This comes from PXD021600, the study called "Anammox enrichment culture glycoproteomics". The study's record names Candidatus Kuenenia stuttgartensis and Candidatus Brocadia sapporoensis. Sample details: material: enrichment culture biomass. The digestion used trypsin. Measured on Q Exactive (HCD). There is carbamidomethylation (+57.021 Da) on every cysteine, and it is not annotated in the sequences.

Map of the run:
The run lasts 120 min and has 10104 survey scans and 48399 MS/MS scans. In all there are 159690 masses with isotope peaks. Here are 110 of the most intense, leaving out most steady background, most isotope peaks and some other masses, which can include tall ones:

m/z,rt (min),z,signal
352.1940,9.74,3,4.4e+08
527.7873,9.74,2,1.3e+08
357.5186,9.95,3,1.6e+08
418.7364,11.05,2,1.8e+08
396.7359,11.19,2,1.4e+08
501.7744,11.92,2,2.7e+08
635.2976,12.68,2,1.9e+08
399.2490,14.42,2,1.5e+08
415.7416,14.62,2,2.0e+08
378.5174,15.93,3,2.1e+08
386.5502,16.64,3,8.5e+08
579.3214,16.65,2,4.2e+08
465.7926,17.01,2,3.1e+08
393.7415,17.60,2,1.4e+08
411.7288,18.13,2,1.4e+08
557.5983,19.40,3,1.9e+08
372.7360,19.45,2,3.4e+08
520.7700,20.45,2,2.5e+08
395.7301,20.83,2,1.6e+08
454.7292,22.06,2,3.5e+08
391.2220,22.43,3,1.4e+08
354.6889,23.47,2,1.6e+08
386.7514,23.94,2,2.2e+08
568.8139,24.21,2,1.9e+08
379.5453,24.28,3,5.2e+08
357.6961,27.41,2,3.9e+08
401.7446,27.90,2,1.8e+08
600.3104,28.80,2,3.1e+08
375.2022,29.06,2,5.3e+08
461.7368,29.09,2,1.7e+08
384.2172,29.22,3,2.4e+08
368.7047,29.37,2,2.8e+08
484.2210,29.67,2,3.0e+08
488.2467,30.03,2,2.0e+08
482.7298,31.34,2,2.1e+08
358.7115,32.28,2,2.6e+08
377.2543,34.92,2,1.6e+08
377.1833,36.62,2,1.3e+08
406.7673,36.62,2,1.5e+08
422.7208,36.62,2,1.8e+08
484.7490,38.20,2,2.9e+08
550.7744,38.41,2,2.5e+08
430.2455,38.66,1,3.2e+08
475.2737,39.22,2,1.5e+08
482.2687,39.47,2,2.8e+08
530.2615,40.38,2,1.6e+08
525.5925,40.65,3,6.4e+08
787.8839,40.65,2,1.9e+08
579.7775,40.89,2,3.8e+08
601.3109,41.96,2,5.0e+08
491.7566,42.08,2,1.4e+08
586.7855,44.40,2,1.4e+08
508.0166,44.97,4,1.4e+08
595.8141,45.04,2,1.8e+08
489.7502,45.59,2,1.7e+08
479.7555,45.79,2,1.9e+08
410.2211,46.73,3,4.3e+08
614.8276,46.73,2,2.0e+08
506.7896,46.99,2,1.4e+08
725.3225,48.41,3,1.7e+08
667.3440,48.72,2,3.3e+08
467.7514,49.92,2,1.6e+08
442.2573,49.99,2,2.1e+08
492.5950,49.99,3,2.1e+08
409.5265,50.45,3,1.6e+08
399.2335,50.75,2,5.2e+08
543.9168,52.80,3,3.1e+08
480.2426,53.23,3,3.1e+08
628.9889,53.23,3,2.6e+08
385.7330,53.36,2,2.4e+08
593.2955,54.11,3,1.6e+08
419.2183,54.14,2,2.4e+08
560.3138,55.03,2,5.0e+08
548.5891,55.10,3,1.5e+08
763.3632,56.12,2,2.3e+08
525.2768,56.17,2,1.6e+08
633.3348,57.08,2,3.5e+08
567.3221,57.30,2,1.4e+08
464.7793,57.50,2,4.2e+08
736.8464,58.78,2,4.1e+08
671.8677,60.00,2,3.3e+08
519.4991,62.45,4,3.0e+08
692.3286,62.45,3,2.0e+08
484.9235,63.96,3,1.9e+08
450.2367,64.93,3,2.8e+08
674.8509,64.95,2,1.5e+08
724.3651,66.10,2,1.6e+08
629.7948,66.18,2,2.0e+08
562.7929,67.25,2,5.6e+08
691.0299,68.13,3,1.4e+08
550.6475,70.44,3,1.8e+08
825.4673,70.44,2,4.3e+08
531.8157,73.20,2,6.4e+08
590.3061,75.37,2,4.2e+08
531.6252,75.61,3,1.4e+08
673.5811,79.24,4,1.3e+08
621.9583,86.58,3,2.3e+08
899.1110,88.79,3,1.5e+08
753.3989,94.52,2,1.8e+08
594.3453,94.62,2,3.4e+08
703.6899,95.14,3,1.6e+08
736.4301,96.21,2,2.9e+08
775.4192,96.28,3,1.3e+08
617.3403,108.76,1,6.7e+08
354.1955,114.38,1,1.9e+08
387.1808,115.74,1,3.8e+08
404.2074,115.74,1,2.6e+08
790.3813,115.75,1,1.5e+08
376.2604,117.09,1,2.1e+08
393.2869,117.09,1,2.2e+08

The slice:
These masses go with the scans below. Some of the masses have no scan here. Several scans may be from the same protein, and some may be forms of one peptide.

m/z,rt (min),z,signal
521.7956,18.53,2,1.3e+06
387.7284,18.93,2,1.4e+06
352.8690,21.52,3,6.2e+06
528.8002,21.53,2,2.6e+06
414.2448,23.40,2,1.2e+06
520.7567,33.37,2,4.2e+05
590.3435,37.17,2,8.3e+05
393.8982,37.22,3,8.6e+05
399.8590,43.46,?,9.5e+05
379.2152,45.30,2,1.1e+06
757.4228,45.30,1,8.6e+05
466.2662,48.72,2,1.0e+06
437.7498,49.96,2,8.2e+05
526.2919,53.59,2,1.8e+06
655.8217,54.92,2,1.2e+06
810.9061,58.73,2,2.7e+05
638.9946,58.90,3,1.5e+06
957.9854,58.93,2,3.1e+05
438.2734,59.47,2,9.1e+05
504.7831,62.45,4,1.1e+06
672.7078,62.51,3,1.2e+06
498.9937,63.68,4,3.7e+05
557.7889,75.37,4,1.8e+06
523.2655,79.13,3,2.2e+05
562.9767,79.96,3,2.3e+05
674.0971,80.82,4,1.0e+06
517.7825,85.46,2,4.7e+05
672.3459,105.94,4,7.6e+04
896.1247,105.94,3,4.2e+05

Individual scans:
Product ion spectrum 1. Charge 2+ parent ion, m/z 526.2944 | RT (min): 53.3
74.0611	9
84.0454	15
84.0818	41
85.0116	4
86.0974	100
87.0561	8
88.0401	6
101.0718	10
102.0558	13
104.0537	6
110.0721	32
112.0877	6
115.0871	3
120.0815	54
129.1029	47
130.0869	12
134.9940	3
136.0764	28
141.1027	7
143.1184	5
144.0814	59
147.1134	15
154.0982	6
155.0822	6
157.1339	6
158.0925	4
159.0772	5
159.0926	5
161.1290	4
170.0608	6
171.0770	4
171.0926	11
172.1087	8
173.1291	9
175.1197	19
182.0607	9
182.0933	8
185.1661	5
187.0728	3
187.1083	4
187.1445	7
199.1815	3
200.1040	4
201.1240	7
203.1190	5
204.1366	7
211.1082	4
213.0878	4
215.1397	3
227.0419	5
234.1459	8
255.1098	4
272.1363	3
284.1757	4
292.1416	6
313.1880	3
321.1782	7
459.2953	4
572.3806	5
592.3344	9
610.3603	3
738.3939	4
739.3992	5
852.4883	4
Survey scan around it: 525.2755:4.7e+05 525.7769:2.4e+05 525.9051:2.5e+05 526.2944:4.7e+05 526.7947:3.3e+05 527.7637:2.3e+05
Identified fragments: [(147.1134, "y1 +K"), (234.1459, "y2 +S"), (321.1782, "y3 +S"), (592.3344, "y6 +SAL"), (739.3992, "y7 +F"), (852.4883, "y8 +L"), (200.1040, "b2 +QA"), (313.1880, "b3 +L"), (129.1029, "y1-H2O"), (130.0869, "y1-NH3"), (182.0933, "b2-H2O"), (101.0718, "a1"), (172.1087, "a2"), (84.0454, "Imm-Q-NH3"), (84.0818, "Imm-K-NH3"), (86.0974, "Imm-L/I"), (120.0815, "Imm-F")]
Top hit: QALFSALSSK
Confidence: near certain

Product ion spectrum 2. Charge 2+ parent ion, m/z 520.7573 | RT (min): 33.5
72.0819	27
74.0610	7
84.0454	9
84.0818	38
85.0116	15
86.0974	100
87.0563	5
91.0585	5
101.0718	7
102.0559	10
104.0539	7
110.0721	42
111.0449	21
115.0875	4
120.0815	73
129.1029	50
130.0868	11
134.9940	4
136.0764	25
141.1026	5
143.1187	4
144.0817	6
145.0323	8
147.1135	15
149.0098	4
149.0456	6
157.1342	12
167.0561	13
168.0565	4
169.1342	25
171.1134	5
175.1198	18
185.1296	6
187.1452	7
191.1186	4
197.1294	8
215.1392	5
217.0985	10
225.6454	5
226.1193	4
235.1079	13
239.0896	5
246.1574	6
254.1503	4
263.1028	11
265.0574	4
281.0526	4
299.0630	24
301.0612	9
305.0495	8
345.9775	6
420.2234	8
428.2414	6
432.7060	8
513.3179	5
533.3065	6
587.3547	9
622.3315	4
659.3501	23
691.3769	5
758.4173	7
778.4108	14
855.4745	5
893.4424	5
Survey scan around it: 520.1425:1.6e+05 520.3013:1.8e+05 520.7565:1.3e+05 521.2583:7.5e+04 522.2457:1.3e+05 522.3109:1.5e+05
Identified fragments: [(175.1198, "y1 +R"), (420.2234, "y4 +STG"), (533.3065, "y5 +L"), (691.3769, "y7 +GT"), (778.4108, "y8 +S"), (893.4424, "y9 +D"), (263.1028, "b2 +FD"), (235.1079, "a2"), (74.0610, "Imm-T"), (86.0974, "Imm-L/I"), (120.0815, "Imm-F")]
Top hit: FDSGTLSTGR
Confidence: near certain

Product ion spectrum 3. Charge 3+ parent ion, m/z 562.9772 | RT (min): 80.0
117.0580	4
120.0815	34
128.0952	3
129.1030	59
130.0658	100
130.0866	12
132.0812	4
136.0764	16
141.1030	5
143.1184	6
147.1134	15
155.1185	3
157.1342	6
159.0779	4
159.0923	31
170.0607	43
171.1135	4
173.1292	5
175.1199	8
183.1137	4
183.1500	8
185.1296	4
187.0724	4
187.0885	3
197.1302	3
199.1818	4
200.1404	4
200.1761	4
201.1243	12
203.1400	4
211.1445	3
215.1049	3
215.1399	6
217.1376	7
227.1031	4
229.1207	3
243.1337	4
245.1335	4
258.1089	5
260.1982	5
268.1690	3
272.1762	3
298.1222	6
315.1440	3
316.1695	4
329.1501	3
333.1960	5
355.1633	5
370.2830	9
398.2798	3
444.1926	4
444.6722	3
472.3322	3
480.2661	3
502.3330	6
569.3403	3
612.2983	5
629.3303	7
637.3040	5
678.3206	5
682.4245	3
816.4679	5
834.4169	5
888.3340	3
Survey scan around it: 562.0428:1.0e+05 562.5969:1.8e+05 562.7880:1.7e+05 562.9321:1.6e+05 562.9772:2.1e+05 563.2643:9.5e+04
Identified fragments: [(147.1134, "y1 +K"), (260.1982, "y2 +L"), (502.3330, "y4 +EI"), (816.4679, "y6 +WQ"), (629.3303, "b6"), (129.1030, "y1-H2O"), (130.0866, "y1-NH3"), (612.2983, "b6-NH3"), (159.0923, "Imm-W")]
Top hit: KLSDANIEWQEILK
Confidence: very likely

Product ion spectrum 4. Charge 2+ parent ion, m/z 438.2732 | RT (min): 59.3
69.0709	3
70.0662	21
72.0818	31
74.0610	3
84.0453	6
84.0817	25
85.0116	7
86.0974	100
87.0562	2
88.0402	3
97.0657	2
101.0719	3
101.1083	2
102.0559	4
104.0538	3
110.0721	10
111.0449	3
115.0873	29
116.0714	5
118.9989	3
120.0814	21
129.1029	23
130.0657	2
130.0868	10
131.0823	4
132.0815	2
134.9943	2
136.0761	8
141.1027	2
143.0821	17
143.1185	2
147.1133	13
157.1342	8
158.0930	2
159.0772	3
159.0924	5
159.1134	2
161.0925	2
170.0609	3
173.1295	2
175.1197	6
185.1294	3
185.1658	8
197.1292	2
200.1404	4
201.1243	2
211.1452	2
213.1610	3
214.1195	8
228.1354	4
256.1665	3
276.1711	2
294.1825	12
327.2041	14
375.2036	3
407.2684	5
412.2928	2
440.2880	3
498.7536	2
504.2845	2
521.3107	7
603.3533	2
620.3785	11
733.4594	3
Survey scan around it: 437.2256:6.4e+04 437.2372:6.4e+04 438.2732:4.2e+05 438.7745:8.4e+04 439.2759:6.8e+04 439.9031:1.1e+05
Identified fragments: [(147.1133, "y1 +K"), (294.1825, "y2 +F"), (407.2684, "y3 +L"), (521.3107, "y4 +N"), (620.3785, "y5 +V"), (733.4594, "y6 +I"), (143.0821, "b2 +AA"), (256.1665, "b3 +I"), (129.1029, "y1-H2O"), (130.0868, "y1-NH3"), (276.1711, "y2-H2O"), (504.2845, "y4-NH3"), (603.3533, "y5-NH3"), (115.0873, "a2"), (157.1342, "int. AI-CO"), (185.1294, "int. AI"), (185.1658, "int. IV-CO"), (200.1404, "int. NL-CO"), (213.1610, "int. IV"), (214.1195, "int. VN"), (228.1354, "int. NL"), (327.2041, "int. IVN"), (375.2036, "int. NLF"), (440.2880, "int. IVNL"), (72.0818, "Imm-V"), (84.0817, "Imm-K-NH3"), (86.0974, "Imm-L/I"), (87.0562, "Imm-N"), (101.1083, "Imm-K"), (120.0814, "Imm-F")]
Top hit: AAIVNLFK
Confidence: near certain

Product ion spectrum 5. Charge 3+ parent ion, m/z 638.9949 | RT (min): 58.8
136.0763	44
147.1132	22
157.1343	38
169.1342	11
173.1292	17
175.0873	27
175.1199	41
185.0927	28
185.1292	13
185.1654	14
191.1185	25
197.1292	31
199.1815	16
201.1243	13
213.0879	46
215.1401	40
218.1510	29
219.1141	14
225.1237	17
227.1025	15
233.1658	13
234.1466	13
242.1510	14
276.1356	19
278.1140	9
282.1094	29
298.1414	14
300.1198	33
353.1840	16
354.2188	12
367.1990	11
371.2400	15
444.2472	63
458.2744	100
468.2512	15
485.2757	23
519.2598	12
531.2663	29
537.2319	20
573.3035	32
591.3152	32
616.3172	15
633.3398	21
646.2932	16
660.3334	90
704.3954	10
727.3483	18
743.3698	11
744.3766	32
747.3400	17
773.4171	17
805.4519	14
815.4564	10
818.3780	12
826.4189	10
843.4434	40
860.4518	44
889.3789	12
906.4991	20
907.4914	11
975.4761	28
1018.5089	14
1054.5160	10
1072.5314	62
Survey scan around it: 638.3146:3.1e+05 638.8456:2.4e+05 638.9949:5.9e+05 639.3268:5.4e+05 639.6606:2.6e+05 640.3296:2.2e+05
Identified fragments: [(175.1199, "y1 +R"), (371.2400, "y3 +PV"), (458.2744, "y4 +S"), (573.3035, "y5 +D"), (660.3334, "y6 +S"), (773.4171, "y7 +I"), (860.4518, "y8 +S"), (975.4761, "y9 +D"), (1072.5314, "y10 +P"), (485.2757, "b4"), (616.3172, "b5 +M"), (744.3766, "b6 +Q"), (843.4434, "b7 +V"), (354.2188, "y3-NH3"), (1054.5160, "y10-H2O"), (468.2512, "b4-NH3"), (727.3483, "b6-NH3"), (826.4189, "b7-NH3"), (519.2598, "b9-H2O^2"), (282.1094, "int. PDS-H2O"), (300.1198, "int. PDS")]
Top hit: KIENMQVPDSISDSPVR
Confidence: near certain

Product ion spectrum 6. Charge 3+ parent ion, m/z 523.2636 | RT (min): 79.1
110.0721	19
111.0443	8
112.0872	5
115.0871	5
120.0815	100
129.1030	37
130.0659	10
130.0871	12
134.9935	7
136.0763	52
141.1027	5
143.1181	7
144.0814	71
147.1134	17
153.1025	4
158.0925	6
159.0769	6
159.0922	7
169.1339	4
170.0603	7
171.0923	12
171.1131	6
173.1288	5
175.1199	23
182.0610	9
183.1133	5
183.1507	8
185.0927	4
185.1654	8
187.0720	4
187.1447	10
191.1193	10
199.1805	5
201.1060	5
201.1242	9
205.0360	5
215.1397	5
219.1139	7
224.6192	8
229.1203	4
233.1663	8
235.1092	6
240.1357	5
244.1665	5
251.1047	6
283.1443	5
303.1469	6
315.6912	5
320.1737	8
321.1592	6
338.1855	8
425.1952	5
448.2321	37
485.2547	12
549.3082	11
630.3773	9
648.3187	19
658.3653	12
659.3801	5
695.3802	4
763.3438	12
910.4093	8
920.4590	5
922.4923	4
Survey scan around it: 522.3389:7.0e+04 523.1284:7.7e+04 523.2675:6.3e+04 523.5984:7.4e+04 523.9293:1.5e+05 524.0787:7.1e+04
Identified fragments: [(175.1199, "y1 +R"), (338.1855, "y2 +Y"), (485.2547, "y3 +F"), (648.3187, "y4 +Y"), (763.3438, "y5 +D"), (910.4093, "y6 +F"), (320.1737, "b2 +YR"), (448.2321, "b3 +Q"), (224.6192, "b3^2"), (658.3653, "b5 +PL"), (920.4590, "b7 +FD"), (158.0925, "y1-NH3"), (321.1592, "y2-NH3"), (303.1469, "b2-NH3"), (630.3773, "a5"), (112.0872, "Imm-R-NH3"), (120.0815, "Imm-F"), (136.0763, "Imm-Y")]
Top hit: YRQPLFDYFYR
Confidence: near certain

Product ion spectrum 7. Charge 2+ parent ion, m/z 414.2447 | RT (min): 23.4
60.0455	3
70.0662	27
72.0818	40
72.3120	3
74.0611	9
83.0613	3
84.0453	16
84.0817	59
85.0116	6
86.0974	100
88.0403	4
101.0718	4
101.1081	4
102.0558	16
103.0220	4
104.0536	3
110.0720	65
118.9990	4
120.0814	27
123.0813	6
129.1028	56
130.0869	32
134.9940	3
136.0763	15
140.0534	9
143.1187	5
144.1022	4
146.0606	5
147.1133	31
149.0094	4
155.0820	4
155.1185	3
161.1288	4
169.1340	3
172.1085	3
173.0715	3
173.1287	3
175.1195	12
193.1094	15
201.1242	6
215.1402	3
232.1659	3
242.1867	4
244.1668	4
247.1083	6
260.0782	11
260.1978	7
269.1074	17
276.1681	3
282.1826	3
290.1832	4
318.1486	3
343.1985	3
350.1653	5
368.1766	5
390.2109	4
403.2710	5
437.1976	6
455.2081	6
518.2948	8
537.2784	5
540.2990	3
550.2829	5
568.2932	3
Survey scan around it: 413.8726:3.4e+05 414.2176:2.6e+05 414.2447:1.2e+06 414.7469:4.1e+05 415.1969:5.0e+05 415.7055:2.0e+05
Identified fragments: [(147.1133, "y1 +K"), (260.1978, "y2 +L"), (269.1074, "b2 +HM"), (368.1766, "b3 +V"), (455.2081, "b4 +S"), (568.2932, "b5 +L"), (129.1028, "y1-H2O"), (130.0869, "y1-NH3"), (242.1867, "y2-H2O"), (350.1653, "b3-H2O"), (437.1976, "b4-H2O"), (550.2829, "b5-H2O"), (540.2990, "a5"), (173.1287, "int. SL-CO"), (201.1242, "int. SL"), (318.1486, "int. MVS"), (60.0455, "Imm-S"), (72.0818, "Imm-V"), (84.0817, "Imm-K-NH3"), (86.0974, "Imm-L/I"), (101.1081, "Imm-K"), (104.0536, "Imm-M"), (110.0720, "Imm-H")]
Top hit: HMVSLLK
Confidence: near certain

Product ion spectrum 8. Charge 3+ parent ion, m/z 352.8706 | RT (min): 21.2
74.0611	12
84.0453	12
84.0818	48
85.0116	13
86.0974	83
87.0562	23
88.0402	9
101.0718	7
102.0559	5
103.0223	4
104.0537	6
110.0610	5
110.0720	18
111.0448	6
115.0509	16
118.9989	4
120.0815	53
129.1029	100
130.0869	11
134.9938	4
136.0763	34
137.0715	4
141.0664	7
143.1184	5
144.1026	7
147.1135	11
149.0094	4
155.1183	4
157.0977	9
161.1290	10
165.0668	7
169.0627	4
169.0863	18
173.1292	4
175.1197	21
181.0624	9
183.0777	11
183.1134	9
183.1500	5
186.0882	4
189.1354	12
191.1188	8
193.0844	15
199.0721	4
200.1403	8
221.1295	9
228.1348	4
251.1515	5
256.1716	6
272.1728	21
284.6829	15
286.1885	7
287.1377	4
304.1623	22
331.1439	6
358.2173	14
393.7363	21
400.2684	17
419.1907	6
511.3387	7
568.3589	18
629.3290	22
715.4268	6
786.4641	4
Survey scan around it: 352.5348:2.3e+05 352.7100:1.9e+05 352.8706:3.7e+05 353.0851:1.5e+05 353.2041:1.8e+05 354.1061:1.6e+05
Identified fragments: [(175.1197, "y1 +R"), (272.1728, "y2 +P"), (511.3387, "y4 +PK[Methyl]"), (256.1716, "y4^2"), (568.3589, "y5 +G"), (284.6829, "y5^2"), (715.4268, "y6 +F"), (358.2173, "y6^2"), (786.4641, "y7 +A"), (393.7363, "y7^2"), (115.0509, "b2 +GG"), (87.0562, "a2"), (228.1348, "int. GVA"), (120.0815, "Imm-F")]
Top hit: GGGVAFGPK[Methyl]PR
Confidence: toss-up
Other possibilities: GGGVAFGPKPR[Methyl] [long shot]

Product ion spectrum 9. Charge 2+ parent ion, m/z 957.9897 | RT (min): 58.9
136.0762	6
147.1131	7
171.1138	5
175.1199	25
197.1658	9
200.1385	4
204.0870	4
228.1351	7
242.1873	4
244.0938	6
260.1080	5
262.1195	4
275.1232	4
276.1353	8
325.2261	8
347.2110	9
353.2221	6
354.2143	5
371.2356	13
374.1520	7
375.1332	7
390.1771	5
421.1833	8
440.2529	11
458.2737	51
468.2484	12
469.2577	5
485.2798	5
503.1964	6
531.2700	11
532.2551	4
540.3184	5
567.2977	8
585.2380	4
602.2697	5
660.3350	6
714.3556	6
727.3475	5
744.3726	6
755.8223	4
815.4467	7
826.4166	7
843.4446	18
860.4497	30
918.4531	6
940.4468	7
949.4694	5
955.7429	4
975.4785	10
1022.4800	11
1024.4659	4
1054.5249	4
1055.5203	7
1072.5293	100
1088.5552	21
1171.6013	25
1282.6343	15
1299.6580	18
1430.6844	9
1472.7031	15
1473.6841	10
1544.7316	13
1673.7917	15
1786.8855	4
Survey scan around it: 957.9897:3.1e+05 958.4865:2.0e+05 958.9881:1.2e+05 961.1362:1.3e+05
Same neutral mass as scan 5, in a different charge state and at about the same time. Recurring here: scan 5's b6, b7, y1, y4, y6, y8, y9 and y10.
Identified fragments: [(175.1199, "y1 +R"), (458.2737, "y4 +SPV"), (660.3350, "y6 +SD"), (860.4497, "y8 +SI"), (975.4785, "y9 +D"), (1072.5293, "y10 +P"), (1171.6013, "y11 +V"), (1299.6580, "y12 +Q"), (1430.6844, "y13 +M"), (1673.7917, "y15 +EN"), (1786.8855, "y16 +I"), (242.1873, "b2 +KI"), (371.2356, "b3 +E"), (485.2798, "b4 +N"), (744.3726, "b6 +MQ"), (843.4446, "b7 +V"), (1055.5203, "b9 +PD"), (1544.7316, "b14"), (354.2143, "y3-NH3"), (1054.5249, "y10-H2O"), (1282.6343, "y12-NH3"), (353.2221, "b3-H2O"), (468.2484, "b4-NH3"), (727.3475, "b6-NH3"), (826.4166, "b7-NH3"), (815.4467, "a7"), (949.4694, "prec-NH3^2"), (200.1385, "int. QV-CO"), (228.1351, "int. QV"), (244.0938, "int. EN"), (260.1080, "int. MQ"), (374.1520, "int. NMQ"), (375.1332, "int. ENM"), (503.1964, "int. ENMQ")]
Top hit: KIENMQVPDSISDSPVR
Confidence: near certain

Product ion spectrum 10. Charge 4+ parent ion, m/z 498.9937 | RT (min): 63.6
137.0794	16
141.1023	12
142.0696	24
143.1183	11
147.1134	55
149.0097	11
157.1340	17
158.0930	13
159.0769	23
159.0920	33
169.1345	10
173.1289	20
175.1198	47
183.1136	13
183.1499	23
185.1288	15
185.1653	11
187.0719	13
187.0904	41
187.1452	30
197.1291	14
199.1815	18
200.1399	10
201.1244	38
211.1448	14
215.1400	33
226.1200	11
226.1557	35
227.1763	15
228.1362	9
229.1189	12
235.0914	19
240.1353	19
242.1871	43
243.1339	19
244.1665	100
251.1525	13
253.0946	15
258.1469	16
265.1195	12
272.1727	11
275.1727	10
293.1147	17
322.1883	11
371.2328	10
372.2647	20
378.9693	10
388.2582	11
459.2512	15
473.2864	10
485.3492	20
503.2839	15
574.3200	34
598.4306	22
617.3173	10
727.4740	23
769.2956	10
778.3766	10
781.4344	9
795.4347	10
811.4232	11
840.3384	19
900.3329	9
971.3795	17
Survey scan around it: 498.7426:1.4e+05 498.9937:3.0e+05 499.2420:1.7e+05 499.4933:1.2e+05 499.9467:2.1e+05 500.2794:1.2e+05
Identified fragments: [(147.1134, "y1 +K"), (244.1665, "y2 +P"), (372.2647, "y3 +K"), (485.3492, "y4 +L"), (598.4306, "y5 +I"), (727.4740, "y6 +E"), (226.1557, "y2-H2O"), (235.0914, "a2")]
Top hit: MMECHDLNAYEILKPK at M+1
Confidence: very likely

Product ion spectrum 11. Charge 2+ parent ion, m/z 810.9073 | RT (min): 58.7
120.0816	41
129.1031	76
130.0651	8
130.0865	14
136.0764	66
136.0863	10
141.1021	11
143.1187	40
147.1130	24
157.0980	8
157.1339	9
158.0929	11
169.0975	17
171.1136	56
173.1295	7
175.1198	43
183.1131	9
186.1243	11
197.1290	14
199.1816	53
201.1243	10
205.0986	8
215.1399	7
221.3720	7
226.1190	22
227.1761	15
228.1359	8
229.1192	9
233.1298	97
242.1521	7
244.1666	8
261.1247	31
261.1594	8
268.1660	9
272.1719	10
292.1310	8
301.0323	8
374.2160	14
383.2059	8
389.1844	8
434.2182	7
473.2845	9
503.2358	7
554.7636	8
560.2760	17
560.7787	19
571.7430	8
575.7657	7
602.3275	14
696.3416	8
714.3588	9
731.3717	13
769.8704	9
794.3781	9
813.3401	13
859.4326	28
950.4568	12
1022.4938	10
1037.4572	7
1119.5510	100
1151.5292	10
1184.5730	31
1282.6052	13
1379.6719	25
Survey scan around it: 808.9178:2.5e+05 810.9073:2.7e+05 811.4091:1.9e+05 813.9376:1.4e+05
Identified fragments: [(175.1198, "y1 +R"), (374.2160, "y3 +AQ"), (473.2845, "y4 +V"), (602.3275, "y5 +E"), (731.3717, "y6 +E"), (859.4326, "y7 +Q"), (1022.4938, "y8 +Y"), (1119.5510, "y9 +P"), (560.2760, "y9^2"), (1282.6052, "y10 +Y"), (1379.6719, "y11 +P"), (171.1136, "b2 +GL"), (242.1521, "b3 +A"), (158.0929, "y1-NH3"), (503.2358, "y8-NH3^2"), (143.1187, "a2"), (389.1844, "int. PYQ"), (136.0764, "Imm-Y"), (560.7787, "y9^2 13C")]
Top hit: GLAPYPYQEEVAQR
Confidence: near certain

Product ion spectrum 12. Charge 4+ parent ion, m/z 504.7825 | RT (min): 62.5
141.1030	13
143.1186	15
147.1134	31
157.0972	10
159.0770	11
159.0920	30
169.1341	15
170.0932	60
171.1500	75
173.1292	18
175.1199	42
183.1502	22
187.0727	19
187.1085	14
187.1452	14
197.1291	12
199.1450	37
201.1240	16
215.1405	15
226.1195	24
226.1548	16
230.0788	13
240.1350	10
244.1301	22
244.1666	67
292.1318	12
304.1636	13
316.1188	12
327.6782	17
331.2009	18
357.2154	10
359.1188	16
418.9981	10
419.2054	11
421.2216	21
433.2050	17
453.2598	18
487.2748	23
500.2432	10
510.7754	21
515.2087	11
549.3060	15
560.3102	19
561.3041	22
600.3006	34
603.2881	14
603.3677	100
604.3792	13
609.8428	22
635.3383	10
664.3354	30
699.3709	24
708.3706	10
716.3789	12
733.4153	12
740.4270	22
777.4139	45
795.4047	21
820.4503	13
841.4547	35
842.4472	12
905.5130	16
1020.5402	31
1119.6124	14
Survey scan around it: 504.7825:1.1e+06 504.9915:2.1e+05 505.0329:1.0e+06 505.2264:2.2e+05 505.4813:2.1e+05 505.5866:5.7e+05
Identified fragments: [(147.1134, "y1 +K"), (244.1666, "y2 +P"), (331.2009, "y3 +S"), (549.3060, "y5 +FA"), (664.3354, "y6 +D"), (777.4139, "y7 +L"), (905.5130, "y8 +K"), (453.2598, "y8^2"), (1020.5402, "y9 +D"), (510.7754, "y9^2"), (1119.6124, "y10 +V"), (560.3102, "y10^2"), (609.8428, "y11^2 +V"), (357.2154, "b3 +IKD"), (600.3006, "b5 +NE"), (699.3709, "b6 +V"), (226.1548, "y2-H2O"), (157.0972, "y3-H2O^2"), (359.1188, "int. DNE")]
Top hit: IKDNEVVVVDKLDFASPK
Confidence: near certain

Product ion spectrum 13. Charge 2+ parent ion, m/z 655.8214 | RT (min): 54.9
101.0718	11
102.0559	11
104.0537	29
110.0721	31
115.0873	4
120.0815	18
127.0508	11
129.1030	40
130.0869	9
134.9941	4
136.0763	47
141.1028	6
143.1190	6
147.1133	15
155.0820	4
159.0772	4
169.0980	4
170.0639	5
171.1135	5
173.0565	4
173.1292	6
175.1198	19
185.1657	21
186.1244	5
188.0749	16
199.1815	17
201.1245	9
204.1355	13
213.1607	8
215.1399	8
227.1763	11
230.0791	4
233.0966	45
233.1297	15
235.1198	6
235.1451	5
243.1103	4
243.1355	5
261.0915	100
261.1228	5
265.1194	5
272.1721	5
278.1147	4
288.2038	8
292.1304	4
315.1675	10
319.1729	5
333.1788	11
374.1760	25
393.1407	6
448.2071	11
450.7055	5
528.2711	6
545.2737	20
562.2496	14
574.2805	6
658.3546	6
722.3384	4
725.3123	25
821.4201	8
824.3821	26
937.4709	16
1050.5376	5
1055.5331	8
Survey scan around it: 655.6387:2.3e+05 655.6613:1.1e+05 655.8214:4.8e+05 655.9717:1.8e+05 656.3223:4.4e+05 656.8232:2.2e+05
Identified fragments: [(147.1133, "y1 +K"), (204.1355, "y2 +G"), (333.1788, "y3 +E"), (448.2071, "y4 +D"), (562.2496, "y5 +N"), (725.3123, "y6 +Y"), (824.3821, "y7 +V"), (937.4709, "y8 +I"), (261.0915, "b2 +ME"), (374.1760, "b3 +I"), (129.1030, "y1-H2O"), (130.0869, "y1-NH3"), (186.1244, "y2-H2O"), (315.1675, "y3-H2O"), (233.0966, "a2"), (185.1657, "int. IV-CO"), (199.1815, "int. II-CO"), (213.1607, "int. IV"), (215.1399, "int. EI-CO"), (227.1763, "int. II"), (230.0791, "int. ND"), (243.1355, "int. EI"), (278.1147, "int. YN"), (393.1407, "int. YND"), (102.0559, "Imm-E"), (104.0537, "Imm-M"), (136.0763, "Imm-Y")]
Top hit: MEIIVYNDEGK
Confidence: near certain

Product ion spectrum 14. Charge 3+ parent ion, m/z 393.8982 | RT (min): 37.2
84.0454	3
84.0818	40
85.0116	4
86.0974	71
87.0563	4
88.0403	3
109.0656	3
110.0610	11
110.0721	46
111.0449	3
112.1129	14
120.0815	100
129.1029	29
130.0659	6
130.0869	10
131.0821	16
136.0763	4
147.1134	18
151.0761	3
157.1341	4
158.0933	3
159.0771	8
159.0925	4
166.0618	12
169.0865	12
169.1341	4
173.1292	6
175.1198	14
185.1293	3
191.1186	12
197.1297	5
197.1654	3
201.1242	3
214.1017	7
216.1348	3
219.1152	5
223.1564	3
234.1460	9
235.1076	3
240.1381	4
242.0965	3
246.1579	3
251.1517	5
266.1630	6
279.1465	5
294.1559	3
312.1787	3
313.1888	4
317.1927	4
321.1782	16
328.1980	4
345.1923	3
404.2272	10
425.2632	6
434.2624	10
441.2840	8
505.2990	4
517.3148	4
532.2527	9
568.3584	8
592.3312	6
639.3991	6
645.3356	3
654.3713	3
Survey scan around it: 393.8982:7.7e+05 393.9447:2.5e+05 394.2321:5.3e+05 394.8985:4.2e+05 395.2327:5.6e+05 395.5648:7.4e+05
Against scan 1, the neutral mass is about 128.10 Da heavier. The peaks in common include scan 1's y1, y2, y3 and y6. Moved by the same mass: that scan's b2 to 328.1980 (b3 here), b3 to 441.2840 (b4 here).
Identified fragments: [(147.1134, "y1 +K"), (234.1460, "y2 +S"), (321.1782, "y3 +S"), (434.2624, "y4 +L"), (505.2990, "y5 +A"), (592.3312, "y6 +S"), (328.1980, "b3 +KQA"), (441.2840, "b4 +L"), (129.1029, "y1-H2O"), (130.0869, "y1-NH3"), (216.1348, "y2-H2O"), (240.1381, "b2-NH3"), (131.0821, "int. SA-CO"), (157.1341, "int. AL-CO"), (159.0771, "int. SA"), (173.1292, "int. LS-CO"), (185.1293, "int. AL"), (201.1242, "int. LS"), (235.1076, "int. FS"), (313.1888, "int. QAL"), (84.0454, "Imm-Q-NH3"), (84.0818, "Imm-K-NH3"), (86.0974, "Imm-L/I"), (120.0815, "Imm-F")]
Top hit: KQALFSALSSK
Confidence: near certain

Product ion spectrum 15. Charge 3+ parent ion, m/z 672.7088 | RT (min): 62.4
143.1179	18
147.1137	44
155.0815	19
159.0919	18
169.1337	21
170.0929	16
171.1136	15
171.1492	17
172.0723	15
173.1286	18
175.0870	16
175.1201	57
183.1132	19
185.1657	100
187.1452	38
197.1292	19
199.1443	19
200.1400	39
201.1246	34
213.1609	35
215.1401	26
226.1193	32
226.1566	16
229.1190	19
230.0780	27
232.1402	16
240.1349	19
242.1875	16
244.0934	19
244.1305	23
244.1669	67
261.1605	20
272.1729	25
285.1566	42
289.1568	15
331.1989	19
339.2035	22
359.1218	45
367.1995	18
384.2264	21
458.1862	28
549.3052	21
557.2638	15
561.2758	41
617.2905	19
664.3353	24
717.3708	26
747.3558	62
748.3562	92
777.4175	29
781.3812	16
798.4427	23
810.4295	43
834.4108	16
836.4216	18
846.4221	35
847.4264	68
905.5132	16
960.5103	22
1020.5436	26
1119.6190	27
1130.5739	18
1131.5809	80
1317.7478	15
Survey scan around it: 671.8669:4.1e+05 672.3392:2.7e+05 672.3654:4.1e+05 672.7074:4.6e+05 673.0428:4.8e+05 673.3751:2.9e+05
Same neutral mass as scan 12, at another charge and at about the same time. Shared peaks include scan 12's y2, y3, y5, y6, y7, y8, y9 and y10.
Identified fragments: [(147.1137, "y1 +K"), (244.1669, "y2 +P"), (331.1989, "y3 +S"), (549.3052, "y5 +FA"), (664.3353, "y6 +D"), (777.4175, "y7 +L"), (905.5132, "y8 +K"), (1020.5436, "y9 +D"), (1119.6190, "y10 +V"), (1317.7478, "y12 +VV"), (242.1875, "b2 +IK"), (798.4427, "b7"), (226.1566, "y2-H2O"), (384.2264, "y4-H2O"), (339.2035, "b3-H2O")]
Top hit: IKDNEVVVVDKLDFASPK
Confidence: near certain
Probably mixed in: VIGNLVWSNQGR, charge 2, m/z 671.87; its peaks: y1 175.1201, b2 213.1609, y2 232.1402, y5 561.2758, y6 747.3558, y7 846.4221, y10 1130.5739

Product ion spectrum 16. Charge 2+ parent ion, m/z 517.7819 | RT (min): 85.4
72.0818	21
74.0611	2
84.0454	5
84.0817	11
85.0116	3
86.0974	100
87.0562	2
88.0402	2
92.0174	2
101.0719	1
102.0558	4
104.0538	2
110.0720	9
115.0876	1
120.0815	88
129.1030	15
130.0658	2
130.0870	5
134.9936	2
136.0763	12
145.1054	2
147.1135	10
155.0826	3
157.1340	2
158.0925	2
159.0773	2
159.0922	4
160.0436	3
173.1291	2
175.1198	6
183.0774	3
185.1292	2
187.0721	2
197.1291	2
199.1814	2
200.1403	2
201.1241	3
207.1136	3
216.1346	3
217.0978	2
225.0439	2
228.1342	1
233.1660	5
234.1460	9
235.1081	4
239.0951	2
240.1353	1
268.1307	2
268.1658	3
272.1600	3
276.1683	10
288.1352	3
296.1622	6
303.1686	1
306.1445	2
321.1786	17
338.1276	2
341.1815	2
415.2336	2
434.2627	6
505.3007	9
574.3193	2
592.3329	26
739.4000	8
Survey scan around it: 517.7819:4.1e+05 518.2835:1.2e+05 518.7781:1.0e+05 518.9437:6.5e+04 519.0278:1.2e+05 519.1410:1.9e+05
Compared with scan 1, the neutral mass is about 17.03 Da lighter. The peaks in common include that scan's y1, y2, y3, y6 and y7. Shifted by that mass: scan 1's b2 to 183.0774, b3 to 296.1622.
Identified fragments: [(147.1135, "y1 +K"), (234.1460, "y2 +S"), (321.1786, "y3 +S"), (434.2627, "y4 +L"), (505.3007, "y5 +A"), (592.3329, "y6 +S"), (739.4000, "y7 +F"), (183.0774, "b2 +[Gln->pyro-Glu]-QA"), (296.1622, "b3 +L"), (129.1030, "y1-H2O"), (130.0870, "y1-NH3"), (216.1346, "y2-H2O"), (303.1686, "y3-H2O"), (574.3193, "y6-H2O"), (84.0454, "a1"), (155.0826, "a2"), (268.1658, "a3"), (157.1340, "int. AL-CO"), (159.0773, "int. SA"), (173.1291, "int. LS-CO"), (185.1292, "int. AL"), (201.1241, "int. LS"), (207.1136, "int. FS-CO"), (217.0978, "int. FS-H2O"), (235.1081, "int. FS"), (272.1600, "int. SAL"), (288.1352, "int. FSA-H2O"), (306.1445, "int. FSA"), (84.0817, "Imm-K-NH3"), (86.0974, "Imm-L/I"), (101.0719, "Imm-Q"), (120.0815, "Imm-F")]
Top hit: [Gln->pyro-Glu]-QALFSALSSK
Confidence: near certain

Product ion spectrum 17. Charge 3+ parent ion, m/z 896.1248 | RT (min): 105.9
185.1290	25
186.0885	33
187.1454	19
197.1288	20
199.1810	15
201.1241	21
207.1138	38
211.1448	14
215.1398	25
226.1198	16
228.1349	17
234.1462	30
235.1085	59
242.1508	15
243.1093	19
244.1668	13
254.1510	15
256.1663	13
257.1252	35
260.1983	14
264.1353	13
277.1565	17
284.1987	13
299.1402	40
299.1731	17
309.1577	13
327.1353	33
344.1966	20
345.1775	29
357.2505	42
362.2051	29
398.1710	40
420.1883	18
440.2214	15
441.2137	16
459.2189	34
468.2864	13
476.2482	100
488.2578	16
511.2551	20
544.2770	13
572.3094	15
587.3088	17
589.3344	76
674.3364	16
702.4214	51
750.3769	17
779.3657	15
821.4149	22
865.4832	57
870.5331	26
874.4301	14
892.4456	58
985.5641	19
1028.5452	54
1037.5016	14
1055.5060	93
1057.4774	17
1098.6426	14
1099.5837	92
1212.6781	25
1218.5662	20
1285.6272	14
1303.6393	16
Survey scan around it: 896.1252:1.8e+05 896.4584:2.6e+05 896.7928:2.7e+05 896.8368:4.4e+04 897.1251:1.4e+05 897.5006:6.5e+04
Identified fragments: [(234.1462, "y2 +SK"), (362.2051, "y3 +Q"), (476.2482, "y4 +N"), (589.3344, "y5 +L"), (702.4214, "y6 +L"), (865.4832, "y7 +Y"), (1028.5452, "y8 +Y"), (1099.5837, "y9 +A"), (1212.6781, "y10 +I"), (215.1398, "b2 +IT"), (587.3088, "b5 +DKE"), (674.3364, "b6 +S"), (821.4149, "b7 +F"), (892.4456, "b8 +A"), (1055.5060, "b9 +Y"), (1218.5662, "b10 +Y"), (344.1966, "y3-H2O"), (345.1775, "y3-NH3"), (459.2189, "y4-NH3"), (572.3094, "y5-NH3"), (197.1288, "b2-H2O"), (874.4301, "b8-H2O"), (1037.5016, "b9-H2O"), (187.1454, "a2"), (185.1290, "int. IA"), (186.0885, "int. GQ"), (207.1138, "int. SF-CO"), (228.1349, "int. LN"), (235.1085, "int. SF"), (242.1508, "int. QI"), (243.1093, "int. NQ"), (257.1252, "int. AGQ"), (277.1565, "int. YL"), (299.1402, "int. YY-CO"), (299.1731, "int. GQI"), (327.1353, "int. YY"), (398.1710, "int. AYY"), (420.1883, "int. YAGQ"), (440.2214, "int. YYL"), (511.2551, "int. IAYY")]
Top hit: ITDKESFAYYAGQIAYYLLNQSK
Confidence: near certain

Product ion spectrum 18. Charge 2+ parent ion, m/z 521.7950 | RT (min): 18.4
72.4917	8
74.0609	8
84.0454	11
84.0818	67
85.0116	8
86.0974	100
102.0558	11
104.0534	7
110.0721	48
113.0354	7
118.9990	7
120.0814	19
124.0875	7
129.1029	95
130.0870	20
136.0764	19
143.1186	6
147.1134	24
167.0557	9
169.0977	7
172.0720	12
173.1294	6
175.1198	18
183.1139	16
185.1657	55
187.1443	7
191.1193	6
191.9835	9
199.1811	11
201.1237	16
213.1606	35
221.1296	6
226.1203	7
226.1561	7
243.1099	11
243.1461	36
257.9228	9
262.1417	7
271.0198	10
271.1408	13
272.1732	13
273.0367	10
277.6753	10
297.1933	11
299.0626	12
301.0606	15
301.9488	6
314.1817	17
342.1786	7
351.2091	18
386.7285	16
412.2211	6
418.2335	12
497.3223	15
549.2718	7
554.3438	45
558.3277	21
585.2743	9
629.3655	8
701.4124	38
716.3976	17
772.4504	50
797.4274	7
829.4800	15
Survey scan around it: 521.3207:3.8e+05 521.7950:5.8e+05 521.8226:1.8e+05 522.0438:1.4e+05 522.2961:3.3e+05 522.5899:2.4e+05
Identified fragments: [(175.1198, "y1 +R"), (272.1732, "y2 +P"), (497.3223, "y4 +PK"), (554.3438, "y5 +G"), (277.6753, "y5^2"), (701.4124, "y6 +F"), (351.2091, "y6^2"), (772.4504, "y7 +A"), (386.7285, "y7^2"), (172.0720, "b3 +GGG"), (271.1408, "b4 +V"), (342.1786, "b5 +A"), (243.1461, "a4"), (314.1817, "a5"), (84.0818, "Imm-K-NH3"), (120.0814, "Imm-F")]
Top hit: GGGVAFGPKPR
Confidence: near certain

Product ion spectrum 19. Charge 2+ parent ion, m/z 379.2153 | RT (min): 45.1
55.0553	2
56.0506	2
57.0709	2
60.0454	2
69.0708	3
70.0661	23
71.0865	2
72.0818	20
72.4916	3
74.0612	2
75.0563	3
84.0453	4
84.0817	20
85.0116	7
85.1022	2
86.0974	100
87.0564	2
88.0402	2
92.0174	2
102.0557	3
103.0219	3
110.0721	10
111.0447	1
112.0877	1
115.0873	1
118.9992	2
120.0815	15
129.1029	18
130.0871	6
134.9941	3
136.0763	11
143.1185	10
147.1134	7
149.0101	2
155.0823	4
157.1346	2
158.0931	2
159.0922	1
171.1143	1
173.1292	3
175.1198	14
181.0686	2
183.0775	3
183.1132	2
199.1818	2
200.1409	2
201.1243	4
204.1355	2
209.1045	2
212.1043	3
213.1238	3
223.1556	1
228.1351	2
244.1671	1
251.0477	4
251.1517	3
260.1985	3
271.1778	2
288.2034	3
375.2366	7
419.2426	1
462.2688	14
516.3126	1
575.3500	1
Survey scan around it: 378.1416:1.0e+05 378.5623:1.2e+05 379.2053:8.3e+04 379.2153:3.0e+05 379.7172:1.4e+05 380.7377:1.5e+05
Identified fragments: [(175.1198, "y1 +R"), (288.2034, "y2 +L"), (375.2366, "y3 +S"), (462.2688, "y4 +S"), (575.3500, "y5 +L"), (183.0775, "b2 +[Gln->pyro-Glu]-QA"), (158.0931, "y1-NH3"), (271.1778, "y2-NH3"), (84.0453, "a1"), (155.0823, "a2"), (60.0454, "Imm-S"), (86.0974, "Imm-L/I"), (112.0877, "Imm-R-NH3")]
Top hit: [Gln->pyro-Glu]-QALSSLR
Confidence: near certain

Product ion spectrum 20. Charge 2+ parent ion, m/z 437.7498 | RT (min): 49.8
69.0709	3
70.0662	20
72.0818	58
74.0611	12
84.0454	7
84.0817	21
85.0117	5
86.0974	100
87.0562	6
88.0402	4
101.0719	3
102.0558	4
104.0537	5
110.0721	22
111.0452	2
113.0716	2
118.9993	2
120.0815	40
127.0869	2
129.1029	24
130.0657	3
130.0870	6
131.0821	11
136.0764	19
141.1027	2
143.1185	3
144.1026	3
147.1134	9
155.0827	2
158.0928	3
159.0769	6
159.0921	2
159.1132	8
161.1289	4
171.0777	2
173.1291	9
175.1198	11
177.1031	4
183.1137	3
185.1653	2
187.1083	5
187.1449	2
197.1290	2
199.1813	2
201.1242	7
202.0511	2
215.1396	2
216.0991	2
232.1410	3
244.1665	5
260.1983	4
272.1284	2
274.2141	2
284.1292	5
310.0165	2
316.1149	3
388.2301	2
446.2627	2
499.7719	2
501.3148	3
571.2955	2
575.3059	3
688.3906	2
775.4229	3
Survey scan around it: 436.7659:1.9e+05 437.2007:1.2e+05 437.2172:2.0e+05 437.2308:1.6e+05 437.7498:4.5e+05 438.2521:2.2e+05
Identified fragments: [(147.1134, "y1 +K"), (260.1983, "y2 +L"), (446.2627, "y4 +DA"), (575.3059, "y5 +E"), (688.3906, "y6 +I"), (775.4229, "y7 +S"), (187.1083, "b2 +VS"), (129.1029, "y1-H2O"), (130.0870, "y1-NH3"), (159.1132, "a2"), (316.1149, "int. EDA"), (72.0818, "Imm-V"), (84.0454, "Imm-E-H2O"), (84.0817, "Imm-K-NH3"), (86.0974, "Imm-L/I"), (88.0402, "Imm-D"), (102.0558, "Imm-E")]
Top hit: VSIEDALK
Confidence: near certain

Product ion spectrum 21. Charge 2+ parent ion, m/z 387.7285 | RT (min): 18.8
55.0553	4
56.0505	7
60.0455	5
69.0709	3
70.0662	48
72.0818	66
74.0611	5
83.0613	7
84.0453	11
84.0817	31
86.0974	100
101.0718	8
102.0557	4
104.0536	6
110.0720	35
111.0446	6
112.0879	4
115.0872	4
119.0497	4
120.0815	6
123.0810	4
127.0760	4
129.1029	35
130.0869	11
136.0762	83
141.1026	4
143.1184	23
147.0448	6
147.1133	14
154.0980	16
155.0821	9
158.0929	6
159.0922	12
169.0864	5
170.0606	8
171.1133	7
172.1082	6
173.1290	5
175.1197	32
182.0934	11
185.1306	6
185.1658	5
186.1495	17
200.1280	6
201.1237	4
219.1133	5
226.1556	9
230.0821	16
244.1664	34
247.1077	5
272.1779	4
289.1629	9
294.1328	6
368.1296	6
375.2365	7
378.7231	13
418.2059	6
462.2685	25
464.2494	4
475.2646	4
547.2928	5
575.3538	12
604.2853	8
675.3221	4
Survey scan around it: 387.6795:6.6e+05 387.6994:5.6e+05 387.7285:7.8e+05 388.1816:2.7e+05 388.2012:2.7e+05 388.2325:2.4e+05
Compared with scan 19, the neutral mass is about 17.03 Da heavier. Shared peaks include scan 19's y1, y3, y4 and y5.
Identified fragments: [(175.1197, "y1 +R"), (375.2365, "y3 +SL"), (462.2685, "y4 +S"), (575.3538, "y5 +L"), (158.0929, "y1-NH3"), (182.0934, "b2-H2O"), (101.0718, "a1"), (172.1082, "a2"), (378.7231, "prec-H2O^2"), (60.0455, "Imm-S"), (84.0453, "Imm-Q-NH3"), (86.0974, "Imm-L/I"), (112.0879, "Imm-R-NH3")]
Top hit: QALSSLR
Confidence: near certain

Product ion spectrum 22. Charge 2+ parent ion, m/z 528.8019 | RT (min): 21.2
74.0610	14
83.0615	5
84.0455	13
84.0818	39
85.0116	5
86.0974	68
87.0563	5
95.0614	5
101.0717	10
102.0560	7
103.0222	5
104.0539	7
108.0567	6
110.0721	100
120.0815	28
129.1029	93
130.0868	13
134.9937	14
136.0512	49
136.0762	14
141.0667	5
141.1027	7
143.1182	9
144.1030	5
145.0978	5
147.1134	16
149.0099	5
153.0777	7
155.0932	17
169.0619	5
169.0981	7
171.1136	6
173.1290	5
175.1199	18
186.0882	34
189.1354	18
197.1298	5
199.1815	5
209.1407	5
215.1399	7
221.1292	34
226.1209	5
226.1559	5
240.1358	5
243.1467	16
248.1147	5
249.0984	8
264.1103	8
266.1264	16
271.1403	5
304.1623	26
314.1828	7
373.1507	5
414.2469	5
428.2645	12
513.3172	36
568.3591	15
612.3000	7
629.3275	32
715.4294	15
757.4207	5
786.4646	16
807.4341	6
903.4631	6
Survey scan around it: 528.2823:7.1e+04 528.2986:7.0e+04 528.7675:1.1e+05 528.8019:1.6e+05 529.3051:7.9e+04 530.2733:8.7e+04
Identified fragments: [(175.1199, "y1 +R"), (568.3591, "y5"), (715.4294, "y6 +F"), (786.4646, "y7 +A"), (271.1403, "b4"), (87.0563, "a2"), (243.1467, "a4"), (120.0815, "Imm-F")]
Top hit: GGGVAFGPK[Methyl]PR
Confidence: long shot
Other possibilities: GGGVAFGPKPR[Methyl] [long shot]

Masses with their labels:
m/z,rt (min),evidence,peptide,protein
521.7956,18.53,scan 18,GGGVAFGPKPR,rplD
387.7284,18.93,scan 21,QALSSLR,rplD
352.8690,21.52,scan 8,GGGVAFGPK[Methyl]PR (uncertain),"rplD, if the peptide is right"
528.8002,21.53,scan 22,GGGVAFGPK[Methyl]PR (only a guess),"rplD, if the peptide is right"
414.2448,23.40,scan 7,HMVSLLK,rplD
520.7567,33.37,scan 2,FDSGTLSTGR,Uncharacterized protein (Q1Q0Z5)
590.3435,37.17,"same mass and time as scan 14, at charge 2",KQALFSALSSK,rplD
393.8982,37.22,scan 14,KQALFSALSSK,rplD
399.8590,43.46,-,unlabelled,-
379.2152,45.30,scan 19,[Gln->pyro-Glu]-QALSSLR,rplD
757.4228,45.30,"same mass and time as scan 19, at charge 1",[Gln->pyro-Glu]-QALSSLR,rplD
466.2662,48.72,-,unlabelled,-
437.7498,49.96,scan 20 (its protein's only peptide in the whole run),VSIEDALK,Putative membrane protein (A0A2C9CLF7) (rests on one peptide)
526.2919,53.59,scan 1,QALFSALSSK,rplD
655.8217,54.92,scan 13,MEIIVYNDEGK,rplD
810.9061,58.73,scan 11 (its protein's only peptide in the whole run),GLAPYPYQEEVAQR,CRISPR-associated helicase Cas3 (Q1Q4B7) (rests on one peptide)
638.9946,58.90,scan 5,KIENMQVPDSISDSPVR,rplD
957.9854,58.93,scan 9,KIENMQVPDSISDSPVR,rplD
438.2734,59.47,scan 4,AAIVNLFK,Uncharacterized protein (Q1Q0Z5)
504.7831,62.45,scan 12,IKDNEVVVVDKLDFASPK,rplD
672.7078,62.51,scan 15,IKDNEVVVVDKLDFASPK,rplD
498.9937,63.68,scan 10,MMECHDLNAYEILKPK at M+1,rplD
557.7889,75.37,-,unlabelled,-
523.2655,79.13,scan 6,YRQPLFDYFYR,Uncharacterized protein (Q1Q0Z5)
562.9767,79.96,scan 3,KLSDANIEWQEILK,Uncharacterized protein (Q1Q0Z5)
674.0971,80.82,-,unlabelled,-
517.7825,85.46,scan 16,[Gln->pyro-Glu]-QALFSALSSK,rplD
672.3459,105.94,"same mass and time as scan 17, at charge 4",ITDKESFAYYAGQIAYYLLNQSK,Uncharacterized protein (Q1Q0Z5)
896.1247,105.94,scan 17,ITDKESFAYYAGQIAYYLLNQSK,Uncharacterized protein (Q1Q0Z5)

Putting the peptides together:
- Scans 1, 5, 7, 9, 10, 12, 13, 14, 15, 16, 18, 19 and 21: 9 peptides of Large ribosomal subunit protein uL4 (rplD, Q1Q137, Kuenenia stuttgartiensis). These scans cover residues 1-28, 84-94, 106-134, 137-143, 175-190 and 197-203 of its 203 residues. Scans 8 and 22 may belong here too.
- Scans 2, 3, 4, 6 and 17: 5 peptides of Uncharacterized protein (KSMBR1_2765, Q1Q0Z5, Kuenenia stuttgartiensis). These scans cover residues 99-112, 149-158, 356-363, 459-469 and 542-564 of its 655 residues.